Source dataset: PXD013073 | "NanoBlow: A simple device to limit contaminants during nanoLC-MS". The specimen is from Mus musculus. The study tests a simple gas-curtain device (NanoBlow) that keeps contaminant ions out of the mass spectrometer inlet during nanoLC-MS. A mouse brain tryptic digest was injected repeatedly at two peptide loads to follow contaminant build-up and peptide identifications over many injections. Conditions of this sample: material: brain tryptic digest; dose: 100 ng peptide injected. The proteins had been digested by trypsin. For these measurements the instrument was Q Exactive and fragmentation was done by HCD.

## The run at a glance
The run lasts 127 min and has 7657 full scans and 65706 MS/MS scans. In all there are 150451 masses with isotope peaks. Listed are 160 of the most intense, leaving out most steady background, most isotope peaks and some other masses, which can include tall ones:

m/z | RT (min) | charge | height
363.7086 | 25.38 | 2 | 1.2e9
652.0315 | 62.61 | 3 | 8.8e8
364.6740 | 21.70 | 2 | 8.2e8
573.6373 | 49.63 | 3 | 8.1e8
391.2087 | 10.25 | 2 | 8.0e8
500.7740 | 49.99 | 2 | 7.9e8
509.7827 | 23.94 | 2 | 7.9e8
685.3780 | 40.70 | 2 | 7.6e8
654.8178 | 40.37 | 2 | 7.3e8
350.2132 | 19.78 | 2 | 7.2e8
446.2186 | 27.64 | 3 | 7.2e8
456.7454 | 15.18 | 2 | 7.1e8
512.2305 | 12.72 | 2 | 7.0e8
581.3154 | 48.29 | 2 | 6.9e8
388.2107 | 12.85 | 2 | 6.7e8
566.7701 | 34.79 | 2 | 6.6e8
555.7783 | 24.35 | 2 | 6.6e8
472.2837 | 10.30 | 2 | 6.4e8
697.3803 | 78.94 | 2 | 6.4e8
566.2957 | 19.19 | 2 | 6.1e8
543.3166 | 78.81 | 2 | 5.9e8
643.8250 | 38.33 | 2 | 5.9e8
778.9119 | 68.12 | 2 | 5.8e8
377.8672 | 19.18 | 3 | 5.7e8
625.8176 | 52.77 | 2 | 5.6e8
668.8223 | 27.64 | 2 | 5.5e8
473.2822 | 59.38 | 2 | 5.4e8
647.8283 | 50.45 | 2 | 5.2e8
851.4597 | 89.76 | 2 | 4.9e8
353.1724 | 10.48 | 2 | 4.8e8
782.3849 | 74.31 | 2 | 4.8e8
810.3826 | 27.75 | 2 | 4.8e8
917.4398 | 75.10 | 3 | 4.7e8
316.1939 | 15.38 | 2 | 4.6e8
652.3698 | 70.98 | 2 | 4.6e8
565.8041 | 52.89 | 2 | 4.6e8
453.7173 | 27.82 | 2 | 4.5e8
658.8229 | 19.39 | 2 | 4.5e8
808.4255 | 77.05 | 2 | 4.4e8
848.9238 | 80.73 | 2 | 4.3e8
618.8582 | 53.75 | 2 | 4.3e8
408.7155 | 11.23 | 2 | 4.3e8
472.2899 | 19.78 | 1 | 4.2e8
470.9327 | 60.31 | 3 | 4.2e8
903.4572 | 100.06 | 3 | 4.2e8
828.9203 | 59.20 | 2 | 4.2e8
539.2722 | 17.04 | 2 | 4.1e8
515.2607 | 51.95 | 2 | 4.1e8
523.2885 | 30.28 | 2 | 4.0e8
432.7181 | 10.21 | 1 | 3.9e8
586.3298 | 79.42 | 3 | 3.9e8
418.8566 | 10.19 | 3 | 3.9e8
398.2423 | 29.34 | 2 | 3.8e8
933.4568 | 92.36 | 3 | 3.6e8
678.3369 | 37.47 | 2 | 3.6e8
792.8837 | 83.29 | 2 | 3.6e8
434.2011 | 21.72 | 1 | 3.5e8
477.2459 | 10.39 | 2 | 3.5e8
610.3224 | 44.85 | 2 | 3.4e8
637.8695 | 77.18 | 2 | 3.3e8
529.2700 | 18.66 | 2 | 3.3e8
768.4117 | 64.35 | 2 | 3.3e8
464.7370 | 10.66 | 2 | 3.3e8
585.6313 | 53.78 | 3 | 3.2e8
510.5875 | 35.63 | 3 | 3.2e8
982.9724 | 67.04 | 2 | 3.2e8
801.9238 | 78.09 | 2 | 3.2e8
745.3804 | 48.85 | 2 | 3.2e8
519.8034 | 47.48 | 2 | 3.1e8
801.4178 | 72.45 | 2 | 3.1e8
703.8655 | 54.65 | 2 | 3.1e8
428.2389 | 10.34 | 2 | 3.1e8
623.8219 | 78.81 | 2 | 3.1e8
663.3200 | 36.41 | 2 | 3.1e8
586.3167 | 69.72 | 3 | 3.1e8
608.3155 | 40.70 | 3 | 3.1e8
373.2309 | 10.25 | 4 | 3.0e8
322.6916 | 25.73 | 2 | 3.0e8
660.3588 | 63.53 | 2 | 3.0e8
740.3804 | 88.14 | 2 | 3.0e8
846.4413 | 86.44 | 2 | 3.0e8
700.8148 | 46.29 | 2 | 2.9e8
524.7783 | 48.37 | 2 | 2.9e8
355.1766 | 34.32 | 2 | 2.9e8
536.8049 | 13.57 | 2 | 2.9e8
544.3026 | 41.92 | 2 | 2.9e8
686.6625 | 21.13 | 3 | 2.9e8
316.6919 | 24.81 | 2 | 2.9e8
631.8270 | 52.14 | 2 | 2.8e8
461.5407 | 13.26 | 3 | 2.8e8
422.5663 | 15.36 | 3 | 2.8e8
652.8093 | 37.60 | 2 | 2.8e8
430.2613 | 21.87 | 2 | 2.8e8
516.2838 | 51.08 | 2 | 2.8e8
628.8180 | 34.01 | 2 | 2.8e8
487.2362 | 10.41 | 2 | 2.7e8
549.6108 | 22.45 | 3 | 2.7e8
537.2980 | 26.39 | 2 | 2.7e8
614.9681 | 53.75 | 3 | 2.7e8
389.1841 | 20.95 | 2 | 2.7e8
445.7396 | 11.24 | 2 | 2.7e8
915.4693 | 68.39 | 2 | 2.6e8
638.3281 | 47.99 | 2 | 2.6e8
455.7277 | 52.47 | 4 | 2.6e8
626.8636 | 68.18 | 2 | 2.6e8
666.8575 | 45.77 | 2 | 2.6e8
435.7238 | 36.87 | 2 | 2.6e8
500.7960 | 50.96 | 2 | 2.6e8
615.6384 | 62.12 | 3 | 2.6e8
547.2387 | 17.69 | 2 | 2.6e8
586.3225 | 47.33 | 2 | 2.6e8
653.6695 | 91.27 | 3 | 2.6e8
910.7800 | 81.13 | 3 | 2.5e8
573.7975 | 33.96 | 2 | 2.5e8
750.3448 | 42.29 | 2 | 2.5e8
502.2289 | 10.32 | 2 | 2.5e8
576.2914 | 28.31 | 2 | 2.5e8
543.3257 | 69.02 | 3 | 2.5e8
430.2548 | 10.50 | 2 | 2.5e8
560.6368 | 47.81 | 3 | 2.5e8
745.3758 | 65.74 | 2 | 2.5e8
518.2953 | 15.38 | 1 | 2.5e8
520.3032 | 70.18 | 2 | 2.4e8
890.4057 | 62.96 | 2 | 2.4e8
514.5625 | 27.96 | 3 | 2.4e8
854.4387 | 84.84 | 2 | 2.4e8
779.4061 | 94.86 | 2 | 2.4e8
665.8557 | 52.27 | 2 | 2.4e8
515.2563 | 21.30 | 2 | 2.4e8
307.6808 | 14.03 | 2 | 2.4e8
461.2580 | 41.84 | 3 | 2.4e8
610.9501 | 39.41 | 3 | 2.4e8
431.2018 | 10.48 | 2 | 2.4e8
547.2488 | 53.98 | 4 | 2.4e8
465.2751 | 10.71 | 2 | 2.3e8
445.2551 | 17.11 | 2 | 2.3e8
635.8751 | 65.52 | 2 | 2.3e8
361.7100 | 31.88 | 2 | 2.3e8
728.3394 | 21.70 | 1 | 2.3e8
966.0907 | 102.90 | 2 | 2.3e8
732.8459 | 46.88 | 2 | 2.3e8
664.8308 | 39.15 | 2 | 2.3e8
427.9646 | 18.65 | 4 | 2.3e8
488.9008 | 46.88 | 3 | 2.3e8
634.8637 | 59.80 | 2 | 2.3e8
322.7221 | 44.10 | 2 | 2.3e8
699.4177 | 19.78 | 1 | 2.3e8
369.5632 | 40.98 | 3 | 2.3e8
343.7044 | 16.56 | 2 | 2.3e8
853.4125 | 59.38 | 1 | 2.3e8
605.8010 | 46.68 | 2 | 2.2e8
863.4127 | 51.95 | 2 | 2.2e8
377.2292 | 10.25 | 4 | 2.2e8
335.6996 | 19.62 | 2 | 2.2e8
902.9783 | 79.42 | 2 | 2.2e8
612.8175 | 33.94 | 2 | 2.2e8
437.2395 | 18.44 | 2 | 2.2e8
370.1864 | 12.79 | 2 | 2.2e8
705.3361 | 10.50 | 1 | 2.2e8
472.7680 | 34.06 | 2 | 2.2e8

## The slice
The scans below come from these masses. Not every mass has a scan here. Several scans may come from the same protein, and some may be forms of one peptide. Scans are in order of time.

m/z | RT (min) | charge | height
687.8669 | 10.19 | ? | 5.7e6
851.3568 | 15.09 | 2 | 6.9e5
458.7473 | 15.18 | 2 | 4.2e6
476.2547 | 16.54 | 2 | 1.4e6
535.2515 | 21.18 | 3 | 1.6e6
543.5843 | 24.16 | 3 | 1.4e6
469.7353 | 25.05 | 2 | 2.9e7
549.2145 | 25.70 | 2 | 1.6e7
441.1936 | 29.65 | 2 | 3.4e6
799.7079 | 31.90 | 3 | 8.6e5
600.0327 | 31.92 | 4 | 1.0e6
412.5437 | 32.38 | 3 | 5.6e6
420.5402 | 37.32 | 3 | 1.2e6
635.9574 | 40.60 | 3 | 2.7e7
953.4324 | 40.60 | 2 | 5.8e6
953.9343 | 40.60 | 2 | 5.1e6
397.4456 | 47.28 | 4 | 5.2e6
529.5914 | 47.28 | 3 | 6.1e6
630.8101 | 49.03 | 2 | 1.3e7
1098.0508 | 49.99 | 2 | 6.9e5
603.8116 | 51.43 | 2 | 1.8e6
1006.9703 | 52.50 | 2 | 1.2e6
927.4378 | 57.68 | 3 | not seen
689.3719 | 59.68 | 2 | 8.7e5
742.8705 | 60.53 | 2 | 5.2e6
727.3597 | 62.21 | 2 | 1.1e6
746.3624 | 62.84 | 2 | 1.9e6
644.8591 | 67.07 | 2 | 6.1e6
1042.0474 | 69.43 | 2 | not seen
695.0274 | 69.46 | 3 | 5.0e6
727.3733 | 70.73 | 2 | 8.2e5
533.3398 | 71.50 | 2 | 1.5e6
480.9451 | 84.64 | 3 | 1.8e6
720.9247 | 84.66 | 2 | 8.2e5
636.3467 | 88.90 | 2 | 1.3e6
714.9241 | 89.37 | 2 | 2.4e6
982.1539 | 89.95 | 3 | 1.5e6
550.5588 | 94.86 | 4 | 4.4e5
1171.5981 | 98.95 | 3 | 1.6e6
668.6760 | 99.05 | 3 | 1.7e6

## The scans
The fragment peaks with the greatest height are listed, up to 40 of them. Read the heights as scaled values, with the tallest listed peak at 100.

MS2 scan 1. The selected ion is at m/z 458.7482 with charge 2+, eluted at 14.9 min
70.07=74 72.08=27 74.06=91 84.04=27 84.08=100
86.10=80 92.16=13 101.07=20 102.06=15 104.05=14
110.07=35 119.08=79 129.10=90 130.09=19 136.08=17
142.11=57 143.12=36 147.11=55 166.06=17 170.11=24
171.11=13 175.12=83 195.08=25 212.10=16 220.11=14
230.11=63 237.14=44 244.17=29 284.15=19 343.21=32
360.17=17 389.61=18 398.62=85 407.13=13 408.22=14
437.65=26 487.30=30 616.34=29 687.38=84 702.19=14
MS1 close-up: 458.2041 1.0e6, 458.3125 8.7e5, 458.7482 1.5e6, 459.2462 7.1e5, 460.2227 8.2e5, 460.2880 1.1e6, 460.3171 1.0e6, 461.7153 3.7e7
Peak annotations: 175.12 -> y1+ +R, 487.30 -> y4+ +ALQ, 616.34 -> y5+ +E, 687.38 -> y6+ +A, 230.11 -> b2+ +TQ, 212.10 -> b2-H2O+, 74.06 -> a1+, 84.04 -> immonium E-H2O, 86.10 -> immonium L/I, 101.07 -> immonium Q, 102.06 -> immonium E
Peptide call: TQAEALQR (confident)

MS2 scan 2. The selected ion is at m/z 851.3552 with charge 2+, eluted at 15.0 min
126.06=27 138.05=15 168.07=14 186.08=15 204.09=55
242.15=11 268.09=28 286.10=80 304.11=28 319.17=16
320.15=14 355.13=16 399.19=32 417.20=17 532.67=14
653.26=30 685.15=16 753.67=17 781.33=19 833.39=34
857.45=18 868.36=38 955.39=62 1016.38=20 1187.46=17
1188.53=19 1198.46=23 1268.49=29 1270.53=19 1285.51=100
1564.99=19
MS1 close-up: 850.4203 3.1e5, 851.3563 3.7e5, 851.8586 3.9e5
Peak annotations: 319.17 -> y3+ +SGR, 653.26 -> y6+ +SC(+57.02)S, 781.33 -> y7+ +Q, 868.36 -> y8+ +S, 955.39 -> y9+ +S, 1198.46 -> y11+ +NE, 1285.51 -> y12+ +S, 304.11 -> b3+ +DST, 417.20 -> b4+ +I, 1268.49 -> y12-NH3+, 286.10 -> b3-H2O+, 399.19 -> b4-H2O+
Peptide call: DSTISNESSQSC(+57.02)SSGR (confident)

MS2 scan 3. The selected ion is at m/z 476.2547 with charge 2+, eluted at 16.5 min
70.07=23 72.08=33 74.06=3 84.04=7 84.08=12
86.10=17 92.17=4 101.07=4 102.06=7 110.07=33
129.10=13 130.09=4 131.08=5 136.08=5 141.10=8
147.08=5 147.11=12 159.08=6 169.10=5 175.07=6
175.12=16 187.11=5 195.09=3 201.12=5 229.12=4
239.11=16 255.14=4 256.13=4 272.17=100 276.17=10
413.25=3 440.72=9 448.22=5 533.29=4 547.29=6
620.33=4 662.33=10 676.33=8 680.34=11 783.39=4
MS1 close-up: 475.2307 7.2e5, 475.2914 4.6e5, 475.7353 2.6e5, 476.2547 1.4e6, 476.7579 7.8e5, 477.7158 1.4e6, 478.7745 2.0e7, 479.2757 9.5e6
Peak annotations: 175.12 -> y1+ +R, 272.17 -> y2+ +P, 239.11 -> b2+ +HT, 680.34 -> b7+, 255.14 -> y2-NH3+, 662.33 -> b7-H2O+, 201.12 -> internal-TV, 70.07 -> immonium P, 72.08 -> immonium V, 74.06 -> immonium T, 110.07 -> immonium H
Peptide call: HTVGVADPR (fairly confident)

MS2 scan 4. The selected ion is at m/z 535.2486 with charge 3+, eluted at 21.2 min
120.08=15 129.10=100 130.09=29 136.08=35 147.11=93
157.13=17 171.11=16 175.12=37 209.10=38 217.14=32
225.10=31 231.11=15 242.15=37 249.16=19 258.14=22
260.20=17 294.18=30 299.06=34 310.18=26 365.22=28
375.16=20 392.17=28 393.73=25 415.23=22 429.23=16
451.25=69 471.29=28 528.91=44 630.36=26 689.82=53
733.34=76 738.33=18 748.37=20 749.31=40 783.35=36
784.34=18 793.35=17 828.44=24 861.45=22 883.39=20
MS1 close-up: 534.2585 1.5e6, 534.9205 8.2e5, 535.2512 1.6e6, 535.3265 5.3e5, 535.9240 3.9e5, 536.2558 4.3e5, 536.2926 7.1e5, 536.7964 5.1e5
Peak annotations: 175.12 -> y1+ +R, 630.36 -> y6+, 393.73 -> y7++ +R, 451.25 -> y8++ +D, 689.82 -> y13++, 733.34 -> y14++ +S, 225.10 -> b2+ +HS, 528.91 -> precursor-H2O+++
Peptide call: HSSGSMDDRPSISAR at M+1 (fairly confident)

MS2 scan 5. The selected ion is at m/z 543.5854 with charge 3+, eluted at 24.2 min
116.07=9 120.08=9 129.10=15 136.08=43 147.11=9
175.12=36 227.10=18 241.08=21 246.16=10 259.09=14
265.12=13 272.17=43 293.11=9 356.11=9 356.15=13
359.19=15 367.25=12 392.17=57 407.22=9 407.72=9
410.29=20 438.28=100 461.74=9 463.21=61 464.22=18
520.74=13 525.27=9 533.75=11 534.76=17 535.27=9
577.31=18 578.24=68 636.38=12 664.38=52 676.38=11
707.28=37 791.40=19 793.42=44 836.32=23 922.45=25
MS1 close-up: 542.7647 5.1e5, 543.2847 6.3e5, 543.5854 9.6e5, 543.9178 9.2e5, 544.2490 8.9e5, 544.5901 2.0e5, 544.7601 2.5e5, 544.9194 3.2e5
Peak annotations: 175.12 -> y1+ +R, 392.17 -> y3+ +GC(+57.02), 463.21 -> y4+ +A, 578.24 -> y5+ +D, 707.28 -> y6+ +E, 836.32 -> y7+ +E, 367.25 -> b3+ +RPL, 438.28 -> b4+ +A, 664.38 -> b6+ +PE, 793.42 -> b7+ +E, 461.74 -> b8++ +E, 410.29 -> a4+, 636.38 -> a6+, 227.10 -> internal-PE, 241.08 -> internal-EE-H2O, 259.09 -> internal-EE, 356.15 -> internal-PEE
Peptide call: RPLAPEEEEDAGC(+57.02)R (confident)

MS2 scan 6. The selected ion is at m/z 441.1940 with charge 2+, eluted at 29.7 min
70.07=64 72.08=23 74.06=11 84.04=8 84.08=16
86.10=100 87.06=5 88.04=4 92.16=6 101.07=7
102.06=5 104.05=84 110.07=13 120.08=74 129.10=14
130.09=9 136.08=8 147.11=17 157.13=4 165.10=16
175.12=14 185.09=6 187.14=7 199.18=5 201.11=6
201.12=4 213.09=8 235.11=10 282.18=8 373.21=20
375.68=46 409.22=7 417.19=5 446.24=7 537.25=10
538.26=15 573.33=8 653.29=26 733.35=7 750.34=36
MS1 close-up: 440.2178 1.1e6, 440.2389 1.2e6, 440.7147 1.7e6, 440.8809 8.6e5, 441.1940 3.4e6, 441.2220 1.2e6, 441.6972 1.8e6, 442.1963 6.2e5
Peak annotations: 175.12 -> y1+ +R, 409.22 -> y3+ +SF, 538.26 -> y4+ +E, 653.29 -> y5+ +D, 750.34 -> y6+ +P, 375.68 -> y6++, 201.11 -> a2+, 185.09 -> internal-PD-CO, 213.09 -> internal-PD, 235.11 -> internal-SF, 70.07 -> immonium P, 84.04 -> immonium E-H2O, 88.04 -> immonium D, 102.06 -> immonium E, 104.05 -> immonium M, 120.08 -> immonium F
Peptide call: MPDESFR (confident)

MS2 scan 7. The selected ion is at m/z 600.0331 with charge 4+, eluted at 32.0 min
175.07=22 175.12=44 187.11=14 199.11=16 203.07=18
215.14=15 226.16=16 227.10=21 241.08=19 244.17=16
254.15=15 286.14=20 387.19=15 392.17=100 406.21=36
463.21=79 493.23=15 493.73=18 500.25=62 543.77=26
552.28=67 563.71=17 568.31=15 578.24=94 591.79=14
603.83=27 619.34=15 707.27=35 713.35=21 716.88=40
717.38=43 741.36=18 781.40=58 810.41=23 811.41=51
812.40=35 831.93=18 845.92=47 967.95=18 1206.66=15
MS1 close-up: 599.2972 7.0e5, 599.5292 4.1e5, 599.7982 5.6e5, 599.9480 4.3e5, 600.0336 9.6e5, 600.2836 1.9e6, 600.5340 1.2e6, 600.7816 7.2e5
Relative to scan 5, this peptide measures about 768.37 Da heavier. The peaks in common include that scan's y1+, y3+, y4+, y5+ and y6+. Moved by the same mass, divided by the ion's charge: scan 5's b8++ to 845.92 (b15++ here).
Peak annotations: 175.12 -> y1+ +R, 392.17 -> y3+ +GC(+57.02), 463.21 -> y4+ +A, 578.24 -> y5+ +D, 707.27 -> y6+ +E, 254.15 -> b3+ +GPV, 568.31 -> b10++, 603.83 -> b11++ +A, 716.88 -> b13++ +PE, 781.40 -> b14++ +E, 845.92 -> b15++ +E, 967.95 -> b17++ +ED, 226.16 -> a3+, 199.11 -> internal-PE-CO, 227.10 -> internal-PE, 387.19 -> internal-EEK, 717.38 -> b13++ isotope
Peptide call: GPVEEEKRPLAPEEEEDAGC(+57.02)R (confident)

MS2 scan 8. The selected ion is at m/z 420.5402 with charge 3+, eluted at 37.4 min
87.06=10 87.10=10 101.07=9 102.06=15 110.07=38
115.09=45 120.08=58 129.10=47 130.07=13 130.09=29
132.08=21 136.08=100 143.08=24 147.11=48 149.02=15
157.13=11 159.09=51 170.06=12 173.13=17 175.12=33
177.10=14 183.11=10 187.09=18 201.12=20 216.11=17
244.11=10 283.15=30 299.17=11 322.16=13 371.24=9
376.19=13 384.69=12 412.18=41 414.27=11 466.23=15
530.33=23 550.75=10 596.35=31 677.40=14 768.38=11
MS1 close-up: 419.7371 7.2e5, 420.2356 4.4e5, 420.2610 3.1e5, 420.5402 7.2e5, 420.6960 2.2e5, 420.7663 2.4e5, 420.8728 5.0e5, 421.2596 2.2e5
Peak annotations: 147.11 -> y1+ +K, 414.27 -> y4+ +PGL, 768.38 -> y7+ +GHC(+57.02), 384.69 -> y7++, 466.23 -> y8++ +Y, 143.08 -> b2+ +AA, 129.10 -> y1-H2O+, 130.09 -> y1-NH3+, 550.75 -> y9-NH3++, 115.09 -> a2+, 110.07 -> immonium H, 136.08 -> immonium Y, 159.09 -> immonium W
Peptide call: AAWYGHC(+57.02)PGLK (confident)

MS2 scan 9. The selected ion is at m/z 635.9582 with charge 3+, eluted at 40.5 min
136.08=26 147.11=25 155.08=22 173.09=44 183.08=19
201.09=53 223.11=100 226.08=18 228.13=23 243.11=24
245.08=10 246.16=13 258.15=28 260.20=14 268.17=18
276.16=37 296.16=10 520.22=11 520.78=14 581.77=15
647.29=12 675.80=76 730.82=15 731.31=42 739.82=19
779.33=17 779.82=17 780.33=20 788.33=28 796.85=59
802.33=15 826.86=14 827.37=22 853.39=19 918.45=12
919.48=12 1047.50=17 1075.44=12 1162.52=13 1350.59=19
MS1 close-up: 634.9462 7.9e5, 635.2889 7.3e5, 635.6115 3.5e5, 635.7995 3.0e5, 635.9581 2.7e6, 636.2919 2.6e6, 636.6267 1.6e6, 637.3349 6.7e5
Peak annotations: 147.11 -> y1+ +K, 276.16 -> y2+ +E, 918.45 -> y7+, 1047.50 -> y8+ +E, 1162.52 -> y9+ +D, 581.77 -> y9++, 647.29 -> y10++ +M, 1350.59 -> y11+ +G, 675.80 -> y11++, 739.82 -> y12++ +Q, 796.85 -> y13++ +N, 853.39 -> y14++ +I, 201.09 -> b2+ +EA, 258.15 -> y2-H2O+, 730.82 -> y12-H2O++, 731.31 -> y12-NH3++, 788.33 -> y13-NH3++, 183.08 -> b2-H2O+, 296.16 -> b3-H2O+, 173.09 -> a2+, 228.13 -> internal-IN, 243.11 -> internal-NQ, 245.08 -> internal-DE
Peptide call: EAINQGMDEELERDEK (confident)

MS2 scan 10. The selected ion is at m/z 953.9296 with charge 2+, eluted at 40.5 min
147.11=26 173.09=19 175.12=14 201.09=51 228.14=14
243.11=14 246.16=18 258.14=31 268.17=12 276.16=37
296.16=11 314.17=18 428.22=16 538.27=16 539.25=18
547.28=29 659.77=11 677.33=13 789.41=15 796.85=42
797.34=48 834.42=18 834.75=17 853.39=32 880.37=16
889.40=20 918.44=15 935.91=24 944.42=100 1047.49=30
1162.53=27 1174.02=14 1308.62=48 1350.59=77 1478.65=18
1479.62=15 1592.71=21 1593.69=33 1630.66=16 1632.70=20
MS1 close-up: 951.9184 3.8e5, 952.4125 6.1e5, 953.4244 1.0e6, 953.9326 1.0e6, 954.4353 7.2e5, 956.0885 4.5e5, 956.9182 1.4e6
Peak annotations: 147.11 -> y1+ +K, 276.16 -> y2+ +E, 547.28 -> y4+ +RD, 789.41 -> y6+ +LE, 918.44 -> y7+ +E, 1047.49 -> y8+ +E, 1162.53 -> y9+ +D, 1350.59 -> y11+ +GM, 1478.65 -> y12+ +Q, 1592.71 -> y13+ +N, 796.85 -> y13++, 853.39 -> y14++ +I, 201.09 -> b2+ +EA, 314.17 -> b3+ +I, 428.22 -> b4+ +N, 880.37 -> b15++, 258.14 -> y2-H2O+, 296.16 -> b3-H2O+, 538.27 -> b5-H2O+, 539.25 -> b5-NH3+, 173.09 -> a2+, 944.42 -> precursor-H2O++, 228.14 -> internal-IN, 243.11 -> internal-NQ, 797.34 -> y13++ isotope
Peptide call: EAINQGMDEELERDEK at M+1 (fairly confident)

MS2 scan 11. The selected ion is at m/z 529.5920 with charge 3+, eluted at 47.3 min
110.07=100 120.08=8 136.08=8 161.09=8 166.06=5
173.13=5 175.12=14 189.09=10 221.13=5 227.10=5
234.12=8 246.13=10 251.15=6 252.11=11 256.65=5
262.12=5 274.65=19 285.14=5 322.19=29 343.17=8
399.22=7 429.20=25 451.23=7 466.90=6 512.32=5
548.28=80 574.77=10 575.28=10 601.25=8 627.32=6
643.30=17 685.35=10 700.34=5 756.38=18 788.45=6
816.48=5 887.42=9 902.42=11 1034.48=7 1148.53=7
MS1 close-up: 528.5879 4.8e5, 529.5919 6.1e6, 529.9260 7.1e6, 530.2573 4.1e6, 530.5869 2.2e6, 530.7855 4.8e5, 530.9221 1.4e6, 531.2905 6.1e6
Peak annotations: 175.12 -> y1+ +R, 322.19 -> y2+ +F, 451.23 -> y3+ +E, 548.28 -> y4+ +P, 274.65 -> y4++, 685.35 -> y5+ +H, 343.17 -> y5++, 756.38 -> y6+ +A, 887.42 -> y7+ +M, 1034.48 -> y8+ +F, 1148.53 -> y9+ +N, 574.77 -> y9++, 643.30 -> y10++ +H, 429.20 -> y10+++, 466.90 -> y11+++ +I, 189.09 -> b2+ +TS, 700.34 -> b6+, 902.42 -> b8+ +MA, 161.09 -> a2+, 227.10 -> internal-PE, 234.12 -> internal-NF-CO, 251.15 -> internal-IH, 252.11 -> internal-HN, 262.12 -> internal-NF, 110.07 -> immonium H, 120.08 -> immonium F
Peptide call: TSIHNFMAHPEFR (confident)

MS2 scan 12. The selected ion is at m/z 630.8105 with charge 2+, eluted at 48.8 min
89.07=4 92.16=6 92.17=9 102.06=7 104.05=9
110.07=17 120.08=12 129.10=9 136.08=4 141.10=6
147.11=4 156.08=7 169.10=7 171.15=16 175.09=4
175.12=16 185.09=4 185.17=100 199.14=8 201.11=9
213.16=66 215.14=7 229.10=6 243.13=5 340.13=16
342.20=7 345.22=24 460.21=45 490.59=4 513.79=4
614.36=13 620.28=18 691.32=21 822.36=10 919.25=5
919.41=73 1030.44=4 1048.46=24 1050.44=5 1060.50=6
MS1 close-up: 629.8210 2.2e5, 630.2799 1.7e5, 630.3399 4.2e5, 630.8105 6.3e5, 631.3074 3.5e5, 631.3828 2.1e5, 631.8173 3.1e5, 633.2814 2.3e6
Peak annotations: 175.12 -> y1+ +R, 345.22 -> y3+ +GL, 620.28 -> y5+ +C(+57.02)D, 691.32 -> y6+ +A, 822.36 -> y7+ +M, 919.41 -> y8+ +P, 460.21 -> y8++, 1048.46 -> y9+ +E, 213.16 -> b2+ +VI, 342.20 -> b3+ +E, 1030.44 -> y9-H2O+, 185.17 -> a2+, 201.11 -> internal-PM-CO, 215.14 -> internal-IE-CO, 229.10 -> internal-PM, 243.13 -> internal-IE, 102.06 -> immonium E, 104.05 -> immonium M
Peptide call: VIEPMAC(+57.02)DGLR (confident)

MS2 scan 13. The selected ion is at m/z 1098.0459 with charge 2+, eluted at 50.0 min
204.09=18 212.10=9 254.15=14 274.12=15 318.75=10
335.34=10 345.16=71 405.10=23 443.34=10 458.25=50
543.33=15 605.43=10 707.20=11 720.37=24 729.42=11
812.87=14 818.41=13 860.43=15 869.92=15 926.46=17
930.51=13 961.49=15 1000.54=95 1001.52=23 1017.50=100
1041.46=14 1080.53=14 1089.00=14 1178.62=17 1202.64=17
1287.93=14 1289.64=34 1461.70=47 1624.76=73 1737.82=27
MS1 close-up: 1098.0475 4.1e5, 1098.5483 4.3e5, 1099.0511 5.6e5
Peak annotations: 720.37 -> y8+, 1017.50 -> y11+ +PAE, 1289.64 -> y14+ +SGK, 1461.70 -> y16+ +GD, 1624.76 -> y17+ +Y, 812.87 -> y17++, 1737.82 -> y18+ +L, 961.49 -> y20++ +AL, 274.12 -> b2+ +LC(+57.02), 345.16 -> b3+ +A, 458.25 -> b4+ +L, 860.43 -> y18-H2O++
Peptide call: LC(+57.02)ALLYGDSGKPAEGGGSVTSR (fairly confident)

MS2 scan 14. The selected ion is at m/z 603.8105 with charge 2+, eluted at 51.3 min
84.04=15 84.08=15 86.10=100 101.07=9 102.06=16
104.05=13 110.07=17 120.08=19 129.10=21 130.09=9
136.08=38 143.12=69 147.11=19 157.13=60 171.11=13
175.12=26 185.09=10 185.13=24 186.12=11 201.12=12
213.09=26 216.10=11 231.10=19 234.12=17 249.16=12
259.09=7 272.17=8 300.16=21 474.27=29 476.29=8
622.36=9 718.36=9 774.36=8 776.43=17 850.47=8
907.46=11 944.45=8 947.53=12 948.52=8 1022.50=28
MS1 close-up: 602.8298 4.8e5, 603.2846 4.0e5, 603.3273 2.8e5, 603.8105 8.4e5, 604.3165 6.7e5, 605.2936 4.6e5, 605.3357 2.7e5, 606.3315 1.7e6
Peak annotations: 175.12 -> y1+ +R, 476.29 -> y4+ +TLS, 776.43 -> y7+ +SNV, 907.46 -> y8+ +M, 1022.50 -> y9+ +D, 185.13 -> b2+ +AI, 300.16 -> b3+ +D, 157.13 -> a2+, 86.10 -> immonium L/I, 104.05 -> immonium M
Peptide call: AIDMSNVTLSR (confident)

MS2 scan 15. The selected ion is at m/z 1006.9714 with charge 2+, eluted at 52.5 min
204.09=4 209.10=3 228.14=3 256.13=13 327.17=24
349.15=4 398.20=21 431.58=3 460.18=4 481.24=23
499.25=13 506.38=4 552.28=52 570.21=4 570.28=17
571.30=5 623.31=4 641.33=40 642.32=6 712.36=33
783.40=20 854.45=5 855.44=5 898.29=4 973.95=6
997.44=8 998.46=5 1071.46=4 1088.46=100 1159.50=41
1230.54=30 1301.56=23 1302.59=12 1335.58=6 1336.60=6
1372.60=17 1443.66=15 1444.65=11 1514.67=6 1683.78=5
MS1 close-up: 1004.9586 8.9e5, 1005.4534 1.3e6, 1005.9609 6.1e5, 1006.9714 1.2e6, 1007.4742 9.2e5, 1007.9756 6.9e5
Peak annotations: 1088.46 -> y12+, 1159.50 -> y13+ +A, 1230.54 -> y14+ +A, 1301.56 -> y15+ +A, 1372.60 -> y16+ +A, 1443.66 -> y17+ +A, 1514.67 -> y18+ +A, 256.13 -> b3+ +(+42.01)-AAA, 327.17 -> b4+ +A, 398.20 -> b5+ +A, 499.25 -> b6+ +T, 570.28 -> b7+ +A, 641.33 -> b8+ +A, 712.36 -> b9+ +A, 783.40 -> b10+ +A, 854.45 -> b11+ +A, 481.24 -> b6-H2O+, 552.28 -> b7-H2O+, 623.31 -> b8-H2O+, 228.14 -> a3+, 998.46 -> precursor-NH3++
Peptide call: (+42.01)-AAAAATAAAAAAPSGGGGGGEEER (fairly confident)

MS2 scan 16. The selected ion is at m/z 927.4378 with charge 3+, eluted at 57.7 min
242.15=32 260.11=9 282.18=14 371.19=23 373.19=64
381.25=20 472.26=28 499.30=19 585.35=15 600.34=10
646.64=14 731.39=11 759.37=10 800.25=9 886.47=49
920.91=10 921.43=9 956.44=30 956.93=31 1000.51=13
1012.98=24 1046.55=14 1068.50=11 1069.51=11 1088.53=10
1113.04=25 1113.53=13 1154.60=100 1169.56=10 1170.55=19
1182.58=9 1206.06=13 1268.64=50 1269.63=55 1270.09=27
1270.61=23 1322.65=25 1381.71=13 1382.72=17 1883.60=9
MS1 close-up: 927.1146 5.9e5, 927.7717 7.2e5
Peak annotations: 499.30 -> y4+, 600.34 -> y5+ +T, 731.39 -> y6+ +M, 1088.53 -> y9+ +DLE, 1322.65 -> y11+ +PH, 920.91 -> y15++, 956.44 -> y16++ +A, 1012.98 -> y17++ +L, 1113.04 -> y19++ +AQ(+0.98), 1270.09 -> y22++ +EAN, 242.15 -> b2+ +LQ, 371.19 -> b3+ +E, 1069.51 -> b10+, 1068.50 -> y18-H2O++, 921.43 -> precursor-H2O+++
Peptide call: LQEANAQ(+0.98)LAEQTC(+57.02)PHDLEMTPVQR (tentative); alternatively LQEAN(+0.98)AQLAEQTC(+57.02)PHDLEMTPVQR (doubtful); alternatively LQEANAQLAEQTC(+57.02)PHDLEMTPVQR at M+1 (doubtful)

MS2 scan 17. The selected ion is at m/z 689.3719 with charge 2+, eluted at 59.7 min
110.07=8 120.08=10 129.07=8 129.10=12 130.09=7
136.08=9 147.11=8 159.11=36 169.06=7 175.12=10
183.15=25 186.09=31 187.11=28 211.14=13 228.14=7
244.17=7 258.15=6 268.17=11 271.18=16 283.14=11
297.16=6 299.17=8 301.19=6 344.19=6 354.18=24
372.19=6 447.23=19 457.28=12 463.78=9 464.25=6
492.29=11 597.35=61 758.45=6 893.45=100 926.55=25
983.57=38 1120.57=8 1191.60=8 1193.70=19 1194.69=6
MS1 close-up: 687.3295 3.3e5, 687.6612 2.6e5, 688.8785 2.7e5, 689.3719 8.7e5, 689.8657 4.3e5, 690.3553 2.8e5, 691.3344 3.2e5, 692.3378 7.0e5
Peak annotations: 147.11 -> y1+ +K, 244.17 -> y2+ +P, 301.19 -> y3+ +G, 464.25 -> y4+ +Y, 893.45 -> y9+, 447.23 -> y9++, 1120.57 -> y12+ +GGL, 187.11 -> b2+ +SV, 258.15 -> b3+ +A, 372.19 -> b5+ +GG, 129.10 -> y1-H2O+, 130.09 -> y1-NH3+, 297.16 -> b4-H2O+, 354.18 -> b5-H2O+, 159.11 -> a2+, 344.19 -> a5+, 129.07 -> internal-AG, 183.15 -> internal-LP-CO, 186.09 -> internal-AGG, 211.14 -> internal-LP, 228.14 -> internal-VAG, 268.17 -> internal-GLP, 283.14 -> internal-PGAG, 299.17 -> internal-AGGL, 120.08 -> immonium F, 136.08 -> immonium Y
Peptide call: SVAGGLPGAGFYGPK (fairly confident)

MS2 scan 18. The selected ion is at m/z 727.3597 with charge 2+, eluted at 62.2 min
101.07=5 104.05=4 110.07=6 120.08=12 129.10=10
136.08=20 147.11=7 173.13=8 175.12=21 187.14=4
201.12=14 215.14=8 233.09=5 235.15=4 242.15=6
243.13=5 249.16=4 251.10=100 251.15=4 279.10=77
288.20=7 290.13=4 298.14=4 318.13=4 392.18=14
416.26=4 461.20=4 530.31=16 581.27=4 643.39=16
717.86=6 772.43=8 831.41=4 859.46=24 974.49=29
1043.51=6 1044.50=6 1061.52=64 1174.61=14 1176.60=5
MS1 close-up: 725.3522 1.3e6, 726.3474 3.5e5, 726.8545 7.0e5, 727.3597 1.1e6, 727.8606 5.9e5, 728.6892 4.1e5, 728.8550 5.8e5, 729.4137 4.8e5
Peak annotations: 175.12 -> y1+ +R, 288.20 -> y2+ +L, 416.26 -> y3+ +Q, 530.31 -> y4+ +N, 643.39 -> y5+ +L, 772.43 -> y6+ +E, 859.46 -> y7+ +S, 974.49 -> y8+ +D, 1061.52 -> y9+ +S, 1174.61 -> y10+ +L, 279.10 -> b2+ +DY, 392.18 -> b3+ +L, 1043.51 -> y9-H2O+, 1044.50 -> y9-NH3+, 461.20 -> b4-H2O+, 251.10 -> a2+, 173.13 -> internal-LS-CO, 201.12 -> internal-LS, 215.14 -> internal-EL-CO, 242.15 -> internal-QL, 243.13 -> internal-EL, 101.07 -> immonium Q, 136.08 -> immonium Y
Peptide call: DYLSDSELNQLR at M+1 (fairly confident)

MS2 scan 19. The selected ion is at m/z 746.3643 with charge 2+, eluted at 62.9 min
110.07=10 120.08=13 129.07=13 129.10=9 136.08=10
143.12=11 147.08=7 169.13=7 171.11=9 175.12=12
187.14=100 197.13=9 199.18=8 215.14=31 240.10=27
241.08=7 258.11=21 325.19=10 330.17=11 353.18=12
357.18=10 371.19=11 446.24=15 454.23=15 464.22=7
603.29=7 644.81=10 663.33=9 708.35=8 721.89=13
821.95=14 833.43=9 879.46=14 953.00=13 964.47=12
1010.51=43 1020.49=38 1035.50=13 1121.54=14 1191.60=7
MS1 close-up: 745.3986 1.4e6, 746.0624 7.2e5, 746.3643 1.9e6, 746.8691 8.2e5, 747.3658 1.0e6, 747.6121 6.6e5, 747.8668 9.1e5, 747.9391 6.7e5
Peak annotations: 464.22 -> y4+, 708.35 -> y6+ +LM, 1020.49 -> y9+ +PSQ, 1121.54 -> y10+ +T, 258.11 -> b2+ +EQ, 371.19 -> b3+ +L, 129.10 -> y1-H2O+, 240.10 -> b2-H2O+, 241.08 -> b2-NH3+, 353.18 -> b3-H2O+, 454.23 -> b4-H2O+, 879.46 -> b8-H2O+
Peptide call: EQLTPSQLMGMEK (fairly confident)

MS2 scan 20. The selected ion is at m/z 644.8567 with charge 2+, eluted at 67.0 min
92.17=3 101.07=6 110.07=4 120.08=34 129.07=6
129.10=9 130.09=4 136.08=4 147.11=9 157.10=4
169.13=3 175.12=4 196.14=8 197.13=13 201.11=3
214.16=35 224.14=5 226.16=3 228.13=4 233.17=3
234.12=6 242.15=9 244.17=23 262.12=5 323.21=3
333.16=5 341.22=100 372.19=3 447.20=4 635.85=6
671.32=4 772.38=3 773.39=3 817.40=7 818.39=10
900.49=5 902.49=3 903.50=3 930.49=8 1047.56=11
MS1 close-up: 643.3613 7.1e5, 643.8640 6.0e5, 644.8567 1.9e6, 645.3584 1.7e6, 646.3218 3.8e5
Peak annotations: 147.11 -> y1+ +K, 244.17 -> y2+ +P, 341.22 -> y3+ +P, 900.49 -> y8+, 1047.56 -> y9+ +F, 242.15 -> b2+ +QI, 129.10 -> y1-H2O+, 130.09 -> y1-NH3+, 226.16 -> y2-H2O+, 323.21 -> y3-H2O+, 224.14 -> b2-H2O+, 372.19 -> b3-NH3+, 671.32 -> b6-NH3+, 817.40 -> b7-H2O+, 818.39 -> b7-NH3+, 930.49 -> b8-H2O+, 101.07 -> a1+, 214.16 -> a2+, 635.85 -> precursor-H2O++, 234.12 -> internal-NF-CO, 262.12 -> internal-NF, 333.16 -> internal-FGQ, 447.20 -> internal-FGQN, 120.08 -> immonium F
Peptide call: QIFGQNFIPPK (confident)

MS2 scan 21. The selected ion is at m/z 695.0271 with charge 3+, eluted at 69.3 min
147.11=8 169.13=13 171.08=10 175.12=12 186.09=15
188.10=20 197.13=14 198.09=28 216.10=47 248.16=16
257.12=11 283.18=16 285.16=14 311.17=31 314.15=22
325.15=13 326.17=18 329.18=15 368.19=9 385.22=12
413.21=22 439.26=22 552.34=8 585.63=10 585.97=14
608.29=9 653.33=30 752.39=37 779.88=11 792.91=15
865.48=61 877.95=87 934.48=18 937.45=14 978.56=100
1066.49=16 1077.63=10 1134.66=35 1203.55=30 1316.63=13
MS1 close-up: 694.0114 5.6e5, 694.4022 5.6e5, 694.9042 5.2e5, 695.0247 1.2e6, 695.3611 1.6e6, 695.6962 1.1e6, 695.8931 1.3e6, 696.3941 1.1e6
Peak annotations: 147.11 -> y1+ +K, 248.16 -> y2+ +T, 608.29 -> y6+, 937.45 -> y9+ +SEL, 1066.49 -> y10+ +E, 1203.55 -> y11+ +H, 1316.63 -> y12+ +L, 779.88 -> y14++ +EL, 877.95 -> y16++ +PV, 585.63 -> y16+++, 934.48 -> y17++ +L, 216.10 -> b2+ +NT, 329.18 -> b3+ +L, 198.09 -> b2-H2O+, 311.17 -> b3-H2O+, 188.10 -> a2+, 169.13 -> internal-PV-CO, 197.13 -> internal-PV, 326.17 -> internal-PVE, 439.26 -> internal-LPVE, 552.34 -> internal-PVELL, 585.97 -> y16+++ isotope
Peptide call: NTLPVELLHESELSGSETK (confident)

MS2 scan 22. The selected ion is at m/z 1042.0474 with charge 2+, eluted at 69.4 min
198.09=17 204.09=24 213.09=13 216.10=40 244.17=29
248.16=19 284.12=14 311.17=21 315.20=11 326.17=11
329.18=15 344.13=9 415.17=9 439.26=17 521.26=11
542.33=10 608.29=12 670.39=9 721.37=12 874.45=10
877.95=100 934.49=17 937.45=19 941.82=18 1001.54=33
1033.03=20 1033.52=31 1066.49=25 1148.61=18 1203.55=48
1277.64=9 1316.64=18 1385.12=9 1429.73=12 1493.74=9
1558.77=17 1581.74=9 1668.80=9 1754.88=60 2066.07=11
The same neutral mass as scan 21, in a different charge state and at about the same time. Recurring here: scan 21's y2+, y6+, y9+, y10+, y11+, y12+, y16++ and y17++.
Peak annotations: 248.16 -> y2+ +TK, 521.26 -> y5+ +GSE, 608.29 -> y6+ +S, 937.45 -> y9+ +SEL, 1066.49 -> y10+ +E, 1203.55 -> y11+ +H, 1316.64 -> y12+ +L, 1429.73 -> y13+ +L, 1558.77 -> y14+ +E, 1754.88 -> y16+ +PV, 877.95 -> y16++, 934.49 -> y17++ +L, 216.10 -> b2+ +NT, 329.18 -> b3+ +L, 198.09 -> b2-H2O+, 311.17 -> b3-H2O+, 1033.03 -> precursor-H2O++, 1033.52 -> precursor-NH3++, 326.17 -> internal-PVE, 439.26 -> internal-LPVE
Peptide call: NTLPVELLHESELSGSETK (fairly confident)

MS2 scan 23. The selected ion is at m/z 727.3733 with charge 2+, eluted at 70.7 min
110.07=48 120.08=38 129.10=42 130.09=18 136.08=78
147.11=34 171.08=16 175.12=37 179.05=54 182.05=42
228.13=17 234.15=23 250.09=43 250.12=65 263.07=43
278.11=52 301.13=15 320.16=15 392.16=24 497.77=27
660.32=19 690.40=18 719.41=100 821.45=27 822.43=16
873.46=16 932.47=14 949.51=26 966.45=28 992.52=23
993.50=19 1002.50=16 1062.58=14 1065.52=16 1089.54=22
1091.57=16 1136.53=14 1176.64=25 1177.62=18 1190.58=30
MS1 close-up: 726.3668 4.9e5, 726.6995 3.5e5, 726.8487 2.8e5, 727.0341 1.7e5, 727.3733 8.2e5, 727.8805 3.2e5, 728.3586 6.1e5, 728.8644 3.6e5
Peak annotations: 147.11 -> y1+ +K, 690.40 -> y6+, 821.45 -> y7+ +M, 949.51 -> y8+ +Q, 1062.58 -> y9+ +L, 1176.64 -> y10+ +N, 278.11 -> b2+ +NY, 392.16 -> b3+ +N, 129.10 -> y1-H2O+, 130.09 -> y1-NH3+, 932.47 -> y8-NH3+, 250.12 -> a2+, 136.08 -> immonium Y
Peptide call: NYNLQMSLETLK (confident)

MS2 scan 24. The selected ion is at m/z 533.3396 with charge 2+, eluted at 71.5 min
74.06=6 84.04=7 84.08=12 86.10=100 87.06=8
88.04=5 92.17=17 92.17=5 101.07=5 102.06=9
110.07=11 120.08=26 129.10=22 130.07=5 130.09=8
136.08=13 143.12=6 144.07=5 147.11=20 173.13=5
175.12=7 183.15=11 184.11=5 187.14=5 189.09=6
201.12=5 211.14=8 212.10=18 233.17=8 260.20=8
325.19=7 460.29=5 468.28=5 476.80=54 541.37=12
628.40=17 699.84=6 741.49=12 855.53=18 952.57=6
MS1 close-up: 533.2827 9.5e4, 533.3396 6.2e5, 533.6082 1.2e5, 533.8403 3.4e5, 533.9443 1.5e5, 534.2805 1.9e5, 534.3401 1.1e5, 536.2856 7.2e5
Peak annotations: 147.11 -> y1+ +K, 260.20 -> y2+ +I, 541.37 -> y5+ +PLA, 628.40 -> y6+ +S, 741.49 -> y7+ +L, 855.53 -> y8+ +N, 476.80 -> y9++ +P, 211.14 -> b2+ +LP, 325.19 -> b3+ +N, 129.10 -> y1-H2O+, 130.09 -> y1-NH3+, 468.28 -> y9-NH3++, 183.15 -> a2+, 173.13 -> internal-LS-CO, 184.11 -> internal-PN-CO, 201.12 -> internal-LS, 212.10 -> internal-PN, 84.08 -> immonium K-NH3, 86.10 -> immonium L/I, 87.06 -> immonium N
Peptide call: LPNLSPLAIK (confident)

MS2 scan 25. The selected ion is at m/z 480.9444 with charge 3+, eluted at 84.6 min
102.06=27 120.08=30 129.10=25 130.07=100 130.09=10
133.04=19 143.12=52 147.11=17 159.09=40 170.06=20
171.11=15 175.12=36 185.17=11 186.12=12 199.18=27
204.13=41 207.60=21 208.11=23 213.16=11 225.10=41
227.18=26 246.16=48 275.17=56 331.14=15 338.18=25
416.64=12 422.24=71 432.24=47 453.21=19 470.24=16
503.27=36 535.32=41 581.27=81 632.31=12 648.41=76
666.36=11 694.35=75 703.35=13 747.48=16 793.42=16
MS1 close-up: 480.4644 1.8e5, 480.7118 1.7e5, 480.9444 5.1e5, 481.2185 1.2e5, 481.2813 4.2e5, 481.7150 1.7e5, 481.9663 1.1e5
Peak annotations: 147.11 -> y1+ +K, 204.13 -> y2+ +G, 275.17 -> y3+ +A, 422.24 -> y4+ +F, 535.32 -> y5+ +I, 648.41 -> y6+ +L, 747.48 -> y7+ +V, 225.10 -> b2+ +SH, 338.18 -> b3+ +I, 453.21 -> b4+ +D, 581.27 -> b5+ +Q, 694.35 -> b6+ +L, 793.42 -> b7+ +V, 129.10 -> y1-H2O+, 130.09 -> y1-NH3+, 186.12 -> y2-H2O+, 666.36 -> a6+, 185.17 -> internal-LV-CO, 199.18 -> internal-LI-CO, 213.16 -> internal-LV, 227.18 -> internal-LI, 120.08 -> immonium F
Peptide call: SHIDQLVLIFAGK (confident)

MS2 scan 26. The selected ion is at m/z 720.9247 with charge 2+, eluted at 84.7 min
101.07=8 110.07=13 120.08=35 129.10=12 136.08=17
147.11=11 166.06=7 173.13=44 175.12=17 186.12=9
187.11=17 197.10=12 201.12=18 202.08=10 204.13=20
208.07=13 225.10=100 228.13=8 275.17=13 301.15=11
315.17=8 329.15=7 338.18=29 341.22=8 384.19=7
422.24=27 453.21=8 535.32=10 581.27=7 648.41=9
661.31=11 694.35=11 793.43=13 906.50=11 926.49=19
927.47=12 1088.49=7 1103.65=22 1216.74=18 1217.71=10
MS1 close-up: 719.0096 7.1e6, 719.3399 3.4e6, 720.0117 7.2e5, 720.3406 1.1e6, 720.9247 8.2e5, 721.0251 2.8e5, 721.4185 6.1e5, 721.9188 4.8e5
The same neutral mass as scan 25, at another charge and at about the same time. Shared peaks include that scan's b6+, b7+, y1+, y2+, y3+, y4+, y5+ and y6+.
Peak annotations: 147.11 -> y1+ +K, 204.13 -> y2+ +G, 275.17 -> y3+ +A, 422.24 -> y4+ +F, 535.32 -> y5+ +I, 648.41 -> y6+ +L, 1103.65 -> y10+, 1216.74 -> y11+ +I, 225.10 -> b2+ +SH, 338.18 -> b3+ +I, 453.21 -> b4+ +D, 581.27 -> b5+ +Q, 694.35 -> b6+ +L, 793.43 -> b7+ +V, 906.50 -> b8+ +L, 129.10 -> y1-H2O+, 186.12 -> y2-H2O+, 187.11 -> y2-NH3+, 197.10 -> a2+, 341.22 -> internal-QLV, 101.07 -> immonium Q, 110.07 -> immonium H, 120.08 -> immonium F
Peptide call: SHIDQLVLIFAGK (fairly confident)

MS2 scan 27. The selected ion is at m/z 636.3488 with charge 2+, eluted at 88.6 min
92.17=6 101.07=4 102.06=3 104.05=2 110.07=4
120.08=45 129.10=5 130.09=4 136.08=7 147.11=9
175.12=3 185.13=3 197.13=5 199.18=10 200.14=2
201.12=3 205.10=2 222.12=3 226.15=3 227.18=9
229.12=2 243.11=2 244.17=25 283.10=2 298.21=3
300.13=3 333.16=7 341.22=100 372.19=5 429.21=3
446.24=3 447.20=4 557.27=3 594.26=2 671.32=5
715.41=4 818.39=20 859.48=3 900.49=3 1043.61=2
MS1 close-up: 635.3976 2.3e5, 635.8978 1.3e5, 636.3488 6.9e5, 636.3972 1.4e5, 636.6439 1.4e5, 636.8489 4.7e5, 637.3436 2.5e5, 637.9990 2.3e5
Compared with scan 20, the neutral mass is about 17.02 Da lighter. Shared peaks include scan 20's y1+, y2+, y3+ and y8+.
Peak annotations: 147.11 -> y1+ +K, 244.17 -> y2+ +P, 341.22 -> y3+ +P, 715.41 -> y6+ +NFI, 900.49 -> y8+ +GQ, 372.19 -> b3+ +(-17.03)-QIF, 429.21 -> b4+ +G, 557.27 -> b5+ +Q, 671.32 -> b6+ +N, 818.39 -> b7+ +F, 129.10 -> y1-H2O+, 130.09 -> y1-NH3+, 226.15 -> y2-H2O+, 197.13 -> a2+, 205.10 -> internal-FG, 243.11 -> internal-QN, 300.13 -> internal-GQN, 333.16 -> internal-FGQ, 447.20 -> internal-FGQN, 101.07 -> immonium Q, 120.08 -> immonium F
Peptide call: (-17.03)-QIFGQNFIPPK (confident)

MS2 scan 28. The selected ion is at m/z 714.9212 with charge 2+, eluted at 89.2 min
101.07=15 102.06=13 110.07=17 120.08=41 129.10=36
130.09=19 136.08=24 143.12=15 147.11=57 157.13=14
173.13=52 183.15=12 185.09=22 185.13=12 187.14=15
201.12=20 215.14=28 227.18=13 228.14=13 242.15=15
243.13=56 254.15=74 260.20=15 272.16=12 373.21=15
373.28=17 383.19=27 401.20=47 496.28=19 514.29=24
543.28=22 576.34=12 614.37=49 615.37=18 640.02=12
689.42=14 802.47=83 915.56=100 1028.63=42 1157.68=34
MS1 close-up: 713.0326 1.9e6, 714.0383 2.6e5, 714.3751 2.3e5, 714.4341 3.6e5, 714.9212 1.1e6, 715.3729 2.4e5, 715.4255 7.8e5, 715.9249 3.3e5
Peak annotations: 147.11 -> y1+ +K, 260.20 -> y2+ +I, 373.28 -> y3+ +L, 802.47 -> y7+, 915.56 -> y8+ +L, 1028.63 -> y9+ +I, 1157.68 -> y10+ +E, 272.16 -> b3+ +GTI, 401.20 -> b4+ +E, 514.29 -> b5+ +I, 129.10 -> y1-H2O+, 130.09 -> y1-NH3+, 254.15 -> b3-H2O+, 383.19 -> b4-H2O+, 496.28 -> b5-H2O+, 373.21 -> a4+, 173.13 -> internal-LS-CO, 187.14 -> internal-TI-CO, 201.12 -> internal-LS, 215.14 -> internal-TI, 227.18 -> internal-IL, 228.14 -> internal-VQ, 242.15 -> internal-QL, 243.13 -> internal-IE, 101.07 -> immonium Q, 102.06 -> immonium E
Peptide call: GTIEILSDVQLIK (confident)

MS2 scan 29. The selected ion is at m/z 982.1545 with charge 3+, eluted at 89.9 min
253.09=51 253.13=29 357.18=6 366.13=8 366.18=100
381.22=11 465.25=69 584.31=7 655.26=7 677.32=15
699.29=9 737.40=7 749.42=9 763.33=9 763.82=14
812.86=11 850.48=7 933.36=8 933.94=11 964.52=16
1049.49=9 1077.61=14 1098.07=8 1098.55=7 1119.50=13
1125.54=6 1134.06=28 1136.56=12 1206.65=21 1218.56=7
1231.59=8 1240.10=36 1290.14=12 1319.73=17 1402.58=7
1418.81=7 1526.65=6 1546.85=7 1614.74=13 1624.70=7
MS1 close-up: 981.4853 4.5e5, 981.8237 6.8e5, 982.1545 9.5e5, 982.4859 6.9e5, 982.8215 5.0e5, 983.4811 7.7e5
Peak annotations: no assignments
Peptide call: no confident match

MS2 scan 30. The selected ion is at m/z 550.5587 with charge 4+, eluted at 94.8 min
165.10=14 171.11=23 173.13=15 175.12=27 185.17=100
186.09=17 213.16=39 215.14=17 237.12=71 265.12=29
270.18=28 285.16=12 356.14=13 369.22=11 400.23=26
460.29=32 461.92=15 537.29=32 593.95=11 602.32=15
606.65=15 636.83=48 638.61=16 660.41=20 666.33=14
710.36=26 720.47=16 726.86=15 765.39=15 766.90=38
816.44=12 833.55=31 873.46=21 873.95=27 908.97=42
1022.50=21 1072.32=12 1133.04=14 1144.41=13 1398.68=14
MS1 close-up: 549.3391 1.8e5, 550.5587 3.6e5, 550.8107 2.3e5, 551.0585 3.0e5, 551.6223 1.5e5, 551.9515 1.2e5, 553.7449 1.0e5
Peak annotations: 175.12 -> y1+ +R, 400.23 -> y3+ +PQ, 537.29 -> y4+ +H, 666.33 -> y5+ +E, 765.39 -> y6+ +V, 1022.50 -> y8+ +EQ, 636.83 -> y10++ +HL, 710.36 -> y11++ +F, 766.90 -> y12++ +L, 816.44 -> y13++ +V, 873.46 -> y14++ +N, 908.97 -> y15++ +A, 213.16 -> b2+ +VL, 270.18 -> b3+ +G, 185.17 -> a2+, 171.11 -> internal-LG, 186.09 -> internal-AN, 285.16 -> internal-ANV, 873.95 -> y14++ isotope
Peptide call: VLGIANVLFHLEQVEHPQR (confident)

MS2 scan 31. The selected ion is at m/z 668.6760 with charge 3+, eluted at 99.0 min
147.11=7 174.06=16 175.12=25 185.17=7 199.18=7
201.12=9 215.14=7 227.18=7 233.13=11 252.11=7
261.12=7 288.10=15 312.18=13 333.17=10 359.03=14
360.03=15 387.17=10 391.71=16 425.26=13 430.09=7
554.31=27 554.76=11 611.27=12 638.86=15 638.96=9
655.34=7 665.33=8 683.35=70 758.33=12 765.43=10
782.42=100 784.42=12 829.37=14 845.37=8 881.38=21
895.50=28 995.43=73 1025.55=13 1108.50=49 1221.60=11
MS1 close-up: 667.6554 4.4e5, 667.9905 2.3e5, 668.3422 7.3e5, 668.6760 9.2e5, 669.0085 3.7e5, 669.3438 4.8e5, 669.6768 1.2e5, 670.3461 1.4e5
Peak annotations: no assignments
Peptide call: unidentified

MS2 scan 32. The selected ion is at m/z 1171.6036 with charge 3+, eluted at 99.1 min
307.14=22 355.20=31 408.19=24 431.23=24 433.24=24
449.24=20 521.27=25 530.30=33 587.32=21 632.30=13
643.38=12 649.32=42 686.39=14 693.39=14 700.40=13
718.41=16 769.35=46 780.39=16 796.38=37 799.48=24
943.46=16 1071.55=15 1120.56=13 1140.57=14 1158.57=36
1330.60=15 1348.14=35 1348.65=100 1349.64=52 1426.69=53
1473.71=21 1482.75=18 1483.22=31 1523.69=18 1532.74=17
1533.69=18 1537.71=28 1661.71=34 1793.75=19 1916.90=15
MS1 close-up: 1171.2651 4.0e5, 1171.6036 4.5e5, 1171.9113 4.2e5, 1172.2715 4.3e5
Peak annotations: 307.14 -> y2+ +C(+57.02)K, 408.19 -> y3+ +T, 521.27 -> y4+ +L, 649.32 -> y5+ +Q, 780.39 -> y6+ +M, 1537.71 -> y13+, 769.35 -> y13++, 1348.65 -> y24++, 1426.69 -> y26++ +GV, 1483.22 -> y27++ +L, 1532.74 -> y28++ +V, 449.24 -> b4+, 718.41 -> b7+ +VLG, 632.30 -> y5-NH3+, 1473.71 -> y13-CH4SO+, 431.23 -> b4-H2O+, 530.30 -> b5-H2O+, 643.38 -> b6-H2O+, 700.40 -> b7-H2O+, 799.48 -> b8-H2O+, 355.20 -> internal-PEK
Peptide call: AYLTVLGVPEKPQ(+0.98)ISGFSSPVM(+15.99)EGDLMQLTC(+57.02)K (tentative); alternatively AYLTVLGVPEKPQISGFSSPVMEGDLM(+15.99)QLTC(+57.02)K at M+1 (doubtful); alternatively AYLTVLGVPEKPQ(+0.98)ISGFSSPVMEGDLM(+15.99)QLTC(+57.02)K (doubtful)

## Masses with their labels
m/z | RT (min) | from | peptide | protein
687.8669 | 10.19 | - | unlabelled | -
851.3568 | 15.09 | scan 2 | DSTISNESSQSC(+57.02)SSGR | Sgsm1
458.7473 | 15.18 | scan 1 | TQAEALQR | Irgq
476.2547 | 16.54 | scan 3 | HTVGVADPR | Sik3
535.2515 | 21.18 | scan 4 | HSSGSMDDRPSISAR at M+1 | Sgsm1
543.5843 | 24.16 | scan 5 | RPLAPEEEEDAGC(+57.02)R | Fam131b
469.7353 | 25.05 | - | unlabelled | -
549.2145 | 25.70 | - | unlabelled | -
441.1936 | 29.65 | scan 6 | MPDESFR | Atp2b2
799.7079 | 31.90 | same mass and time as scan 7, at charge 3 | GPVEEEKRPLAPEEEEDAGC(+57.02)R | Fam131b
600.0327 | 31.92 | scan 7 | GPVEEEKRPLAPEEEEDAGC(+57.02)R | Fam131b
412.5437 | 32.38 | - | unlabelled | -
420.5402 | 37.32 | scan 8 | AAWYGHC(+57.02)PGLK | Pdhb
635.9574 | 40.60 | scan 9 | EAINQGMDEELERDEK | Pdhb
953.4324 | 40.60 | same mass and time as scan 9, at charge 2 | EAINQGMDEELERDEK | Pdhb
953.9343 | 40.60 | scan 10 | EAINQGMDEELERDEK at M+1 | Pdhb
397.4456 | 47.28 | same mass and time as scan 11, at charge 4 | TSIHNFMAHPEFR | Atp2b2
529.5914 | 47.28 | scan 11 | TSIHNFMAHPEFR | Atp2b2
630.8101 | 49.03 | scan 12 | VIEPMAC(+57.02)DGLR | Atp2b2
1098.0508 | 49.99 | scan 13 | LC(+57.02)ALLYGDSGKPAEGGGSVTSR | Gad2
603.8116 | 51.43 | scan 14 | AIDMSNVTLSR | Ryr2
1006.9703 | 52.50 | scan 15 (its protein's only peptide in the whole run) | (+42.01)-AAAAATAAAAAAPSGGGGGGEEER | Mecp2 (or a close relative) (rests on one peptide)
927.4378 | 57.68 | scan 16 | LQEANAQ(+0.98)LAEQTC(+57.02)PHDLEMTPVQR (modification uncertain) | Llgl1
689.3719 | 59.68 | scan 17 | SVAGGLPGAGFYGPK | Ryr2
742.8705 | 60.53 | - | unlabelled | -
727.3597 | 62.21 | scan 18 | DYLSDSELNQLR at M+1 | Bsn
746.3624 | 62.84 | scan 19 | EQLTPSQLMGMEK | Tfam
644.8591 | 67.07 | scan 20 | QIFGQNFIPPK | Atp2b2
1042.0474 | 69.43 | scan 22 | NTLPVELLHESELSGSETK | Rtn3
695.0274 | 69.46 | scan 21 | NTLPVELLHESELSGSETK | Rtn3
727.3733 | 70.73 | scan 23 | NYNLQMSLETLK | Ryr2
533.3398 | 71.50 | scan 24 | LPNLSPLAIK | Sgsm1
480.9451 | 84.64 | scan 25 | SHIDQLVLIFAGK | Ubqln1
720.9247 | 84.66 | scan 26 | SHIDQLVLIFAGK | Ubqln1
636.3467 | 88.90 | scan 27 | (-17.03)-QIFGQNFIPPK | Atp2b2
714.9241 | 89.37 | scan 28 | GTIEILSDVQLIK | Rplp0
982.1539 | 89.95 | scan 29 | unlabelled | -
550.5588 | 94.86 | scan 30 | VLGIANVLFHLEQVEHPQR | a variant or close relative of Ryr2
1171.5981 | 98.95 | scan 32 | AYLTVLGVPEKPQ(+0.98)ISGFSSPVM(+15.99)EGDLMQLTC(+57.02)K (modification uncertain) | Cadm2
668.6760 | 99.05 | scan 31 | unlabelled | -

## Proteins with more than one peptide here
- Scans 2, 4 and 24: 3 peptides of Small G protein signaling modulator 1 (Sgsm1, Q8BPQ7). These scans cover residues 118-127, 228-242 and 645-660 of its 1093 residues.
- Scans 5 and 7: 2 peptides of Protein FAM131B (Fam131b, Q3TY60). These scans cover residues 271-291 of its 332 residues.
- Scans 6, 11, 12, 20 and 27: 4 peptides of Plasma membrane calcium-transporting ATPase 2 (Atp2b2, Q9R0K7). These scans cover residues 80-90, 570-576, 615-625 and 1117-1129 of its 1198 residues.
- Scans 8, 9 and 10: 2 peptides of Pyruvate dehydrogenase E1 component subunit beta, mitochondrial (Pdhb, Q9D051). These scans cover residues 37-52 and 163-173 of its 359 residues.
- Scans 14, 17, 23 and 30: 4 peptides of Ryanodine receptor 2 (Ryr2, E9Q401) or of its close relatives.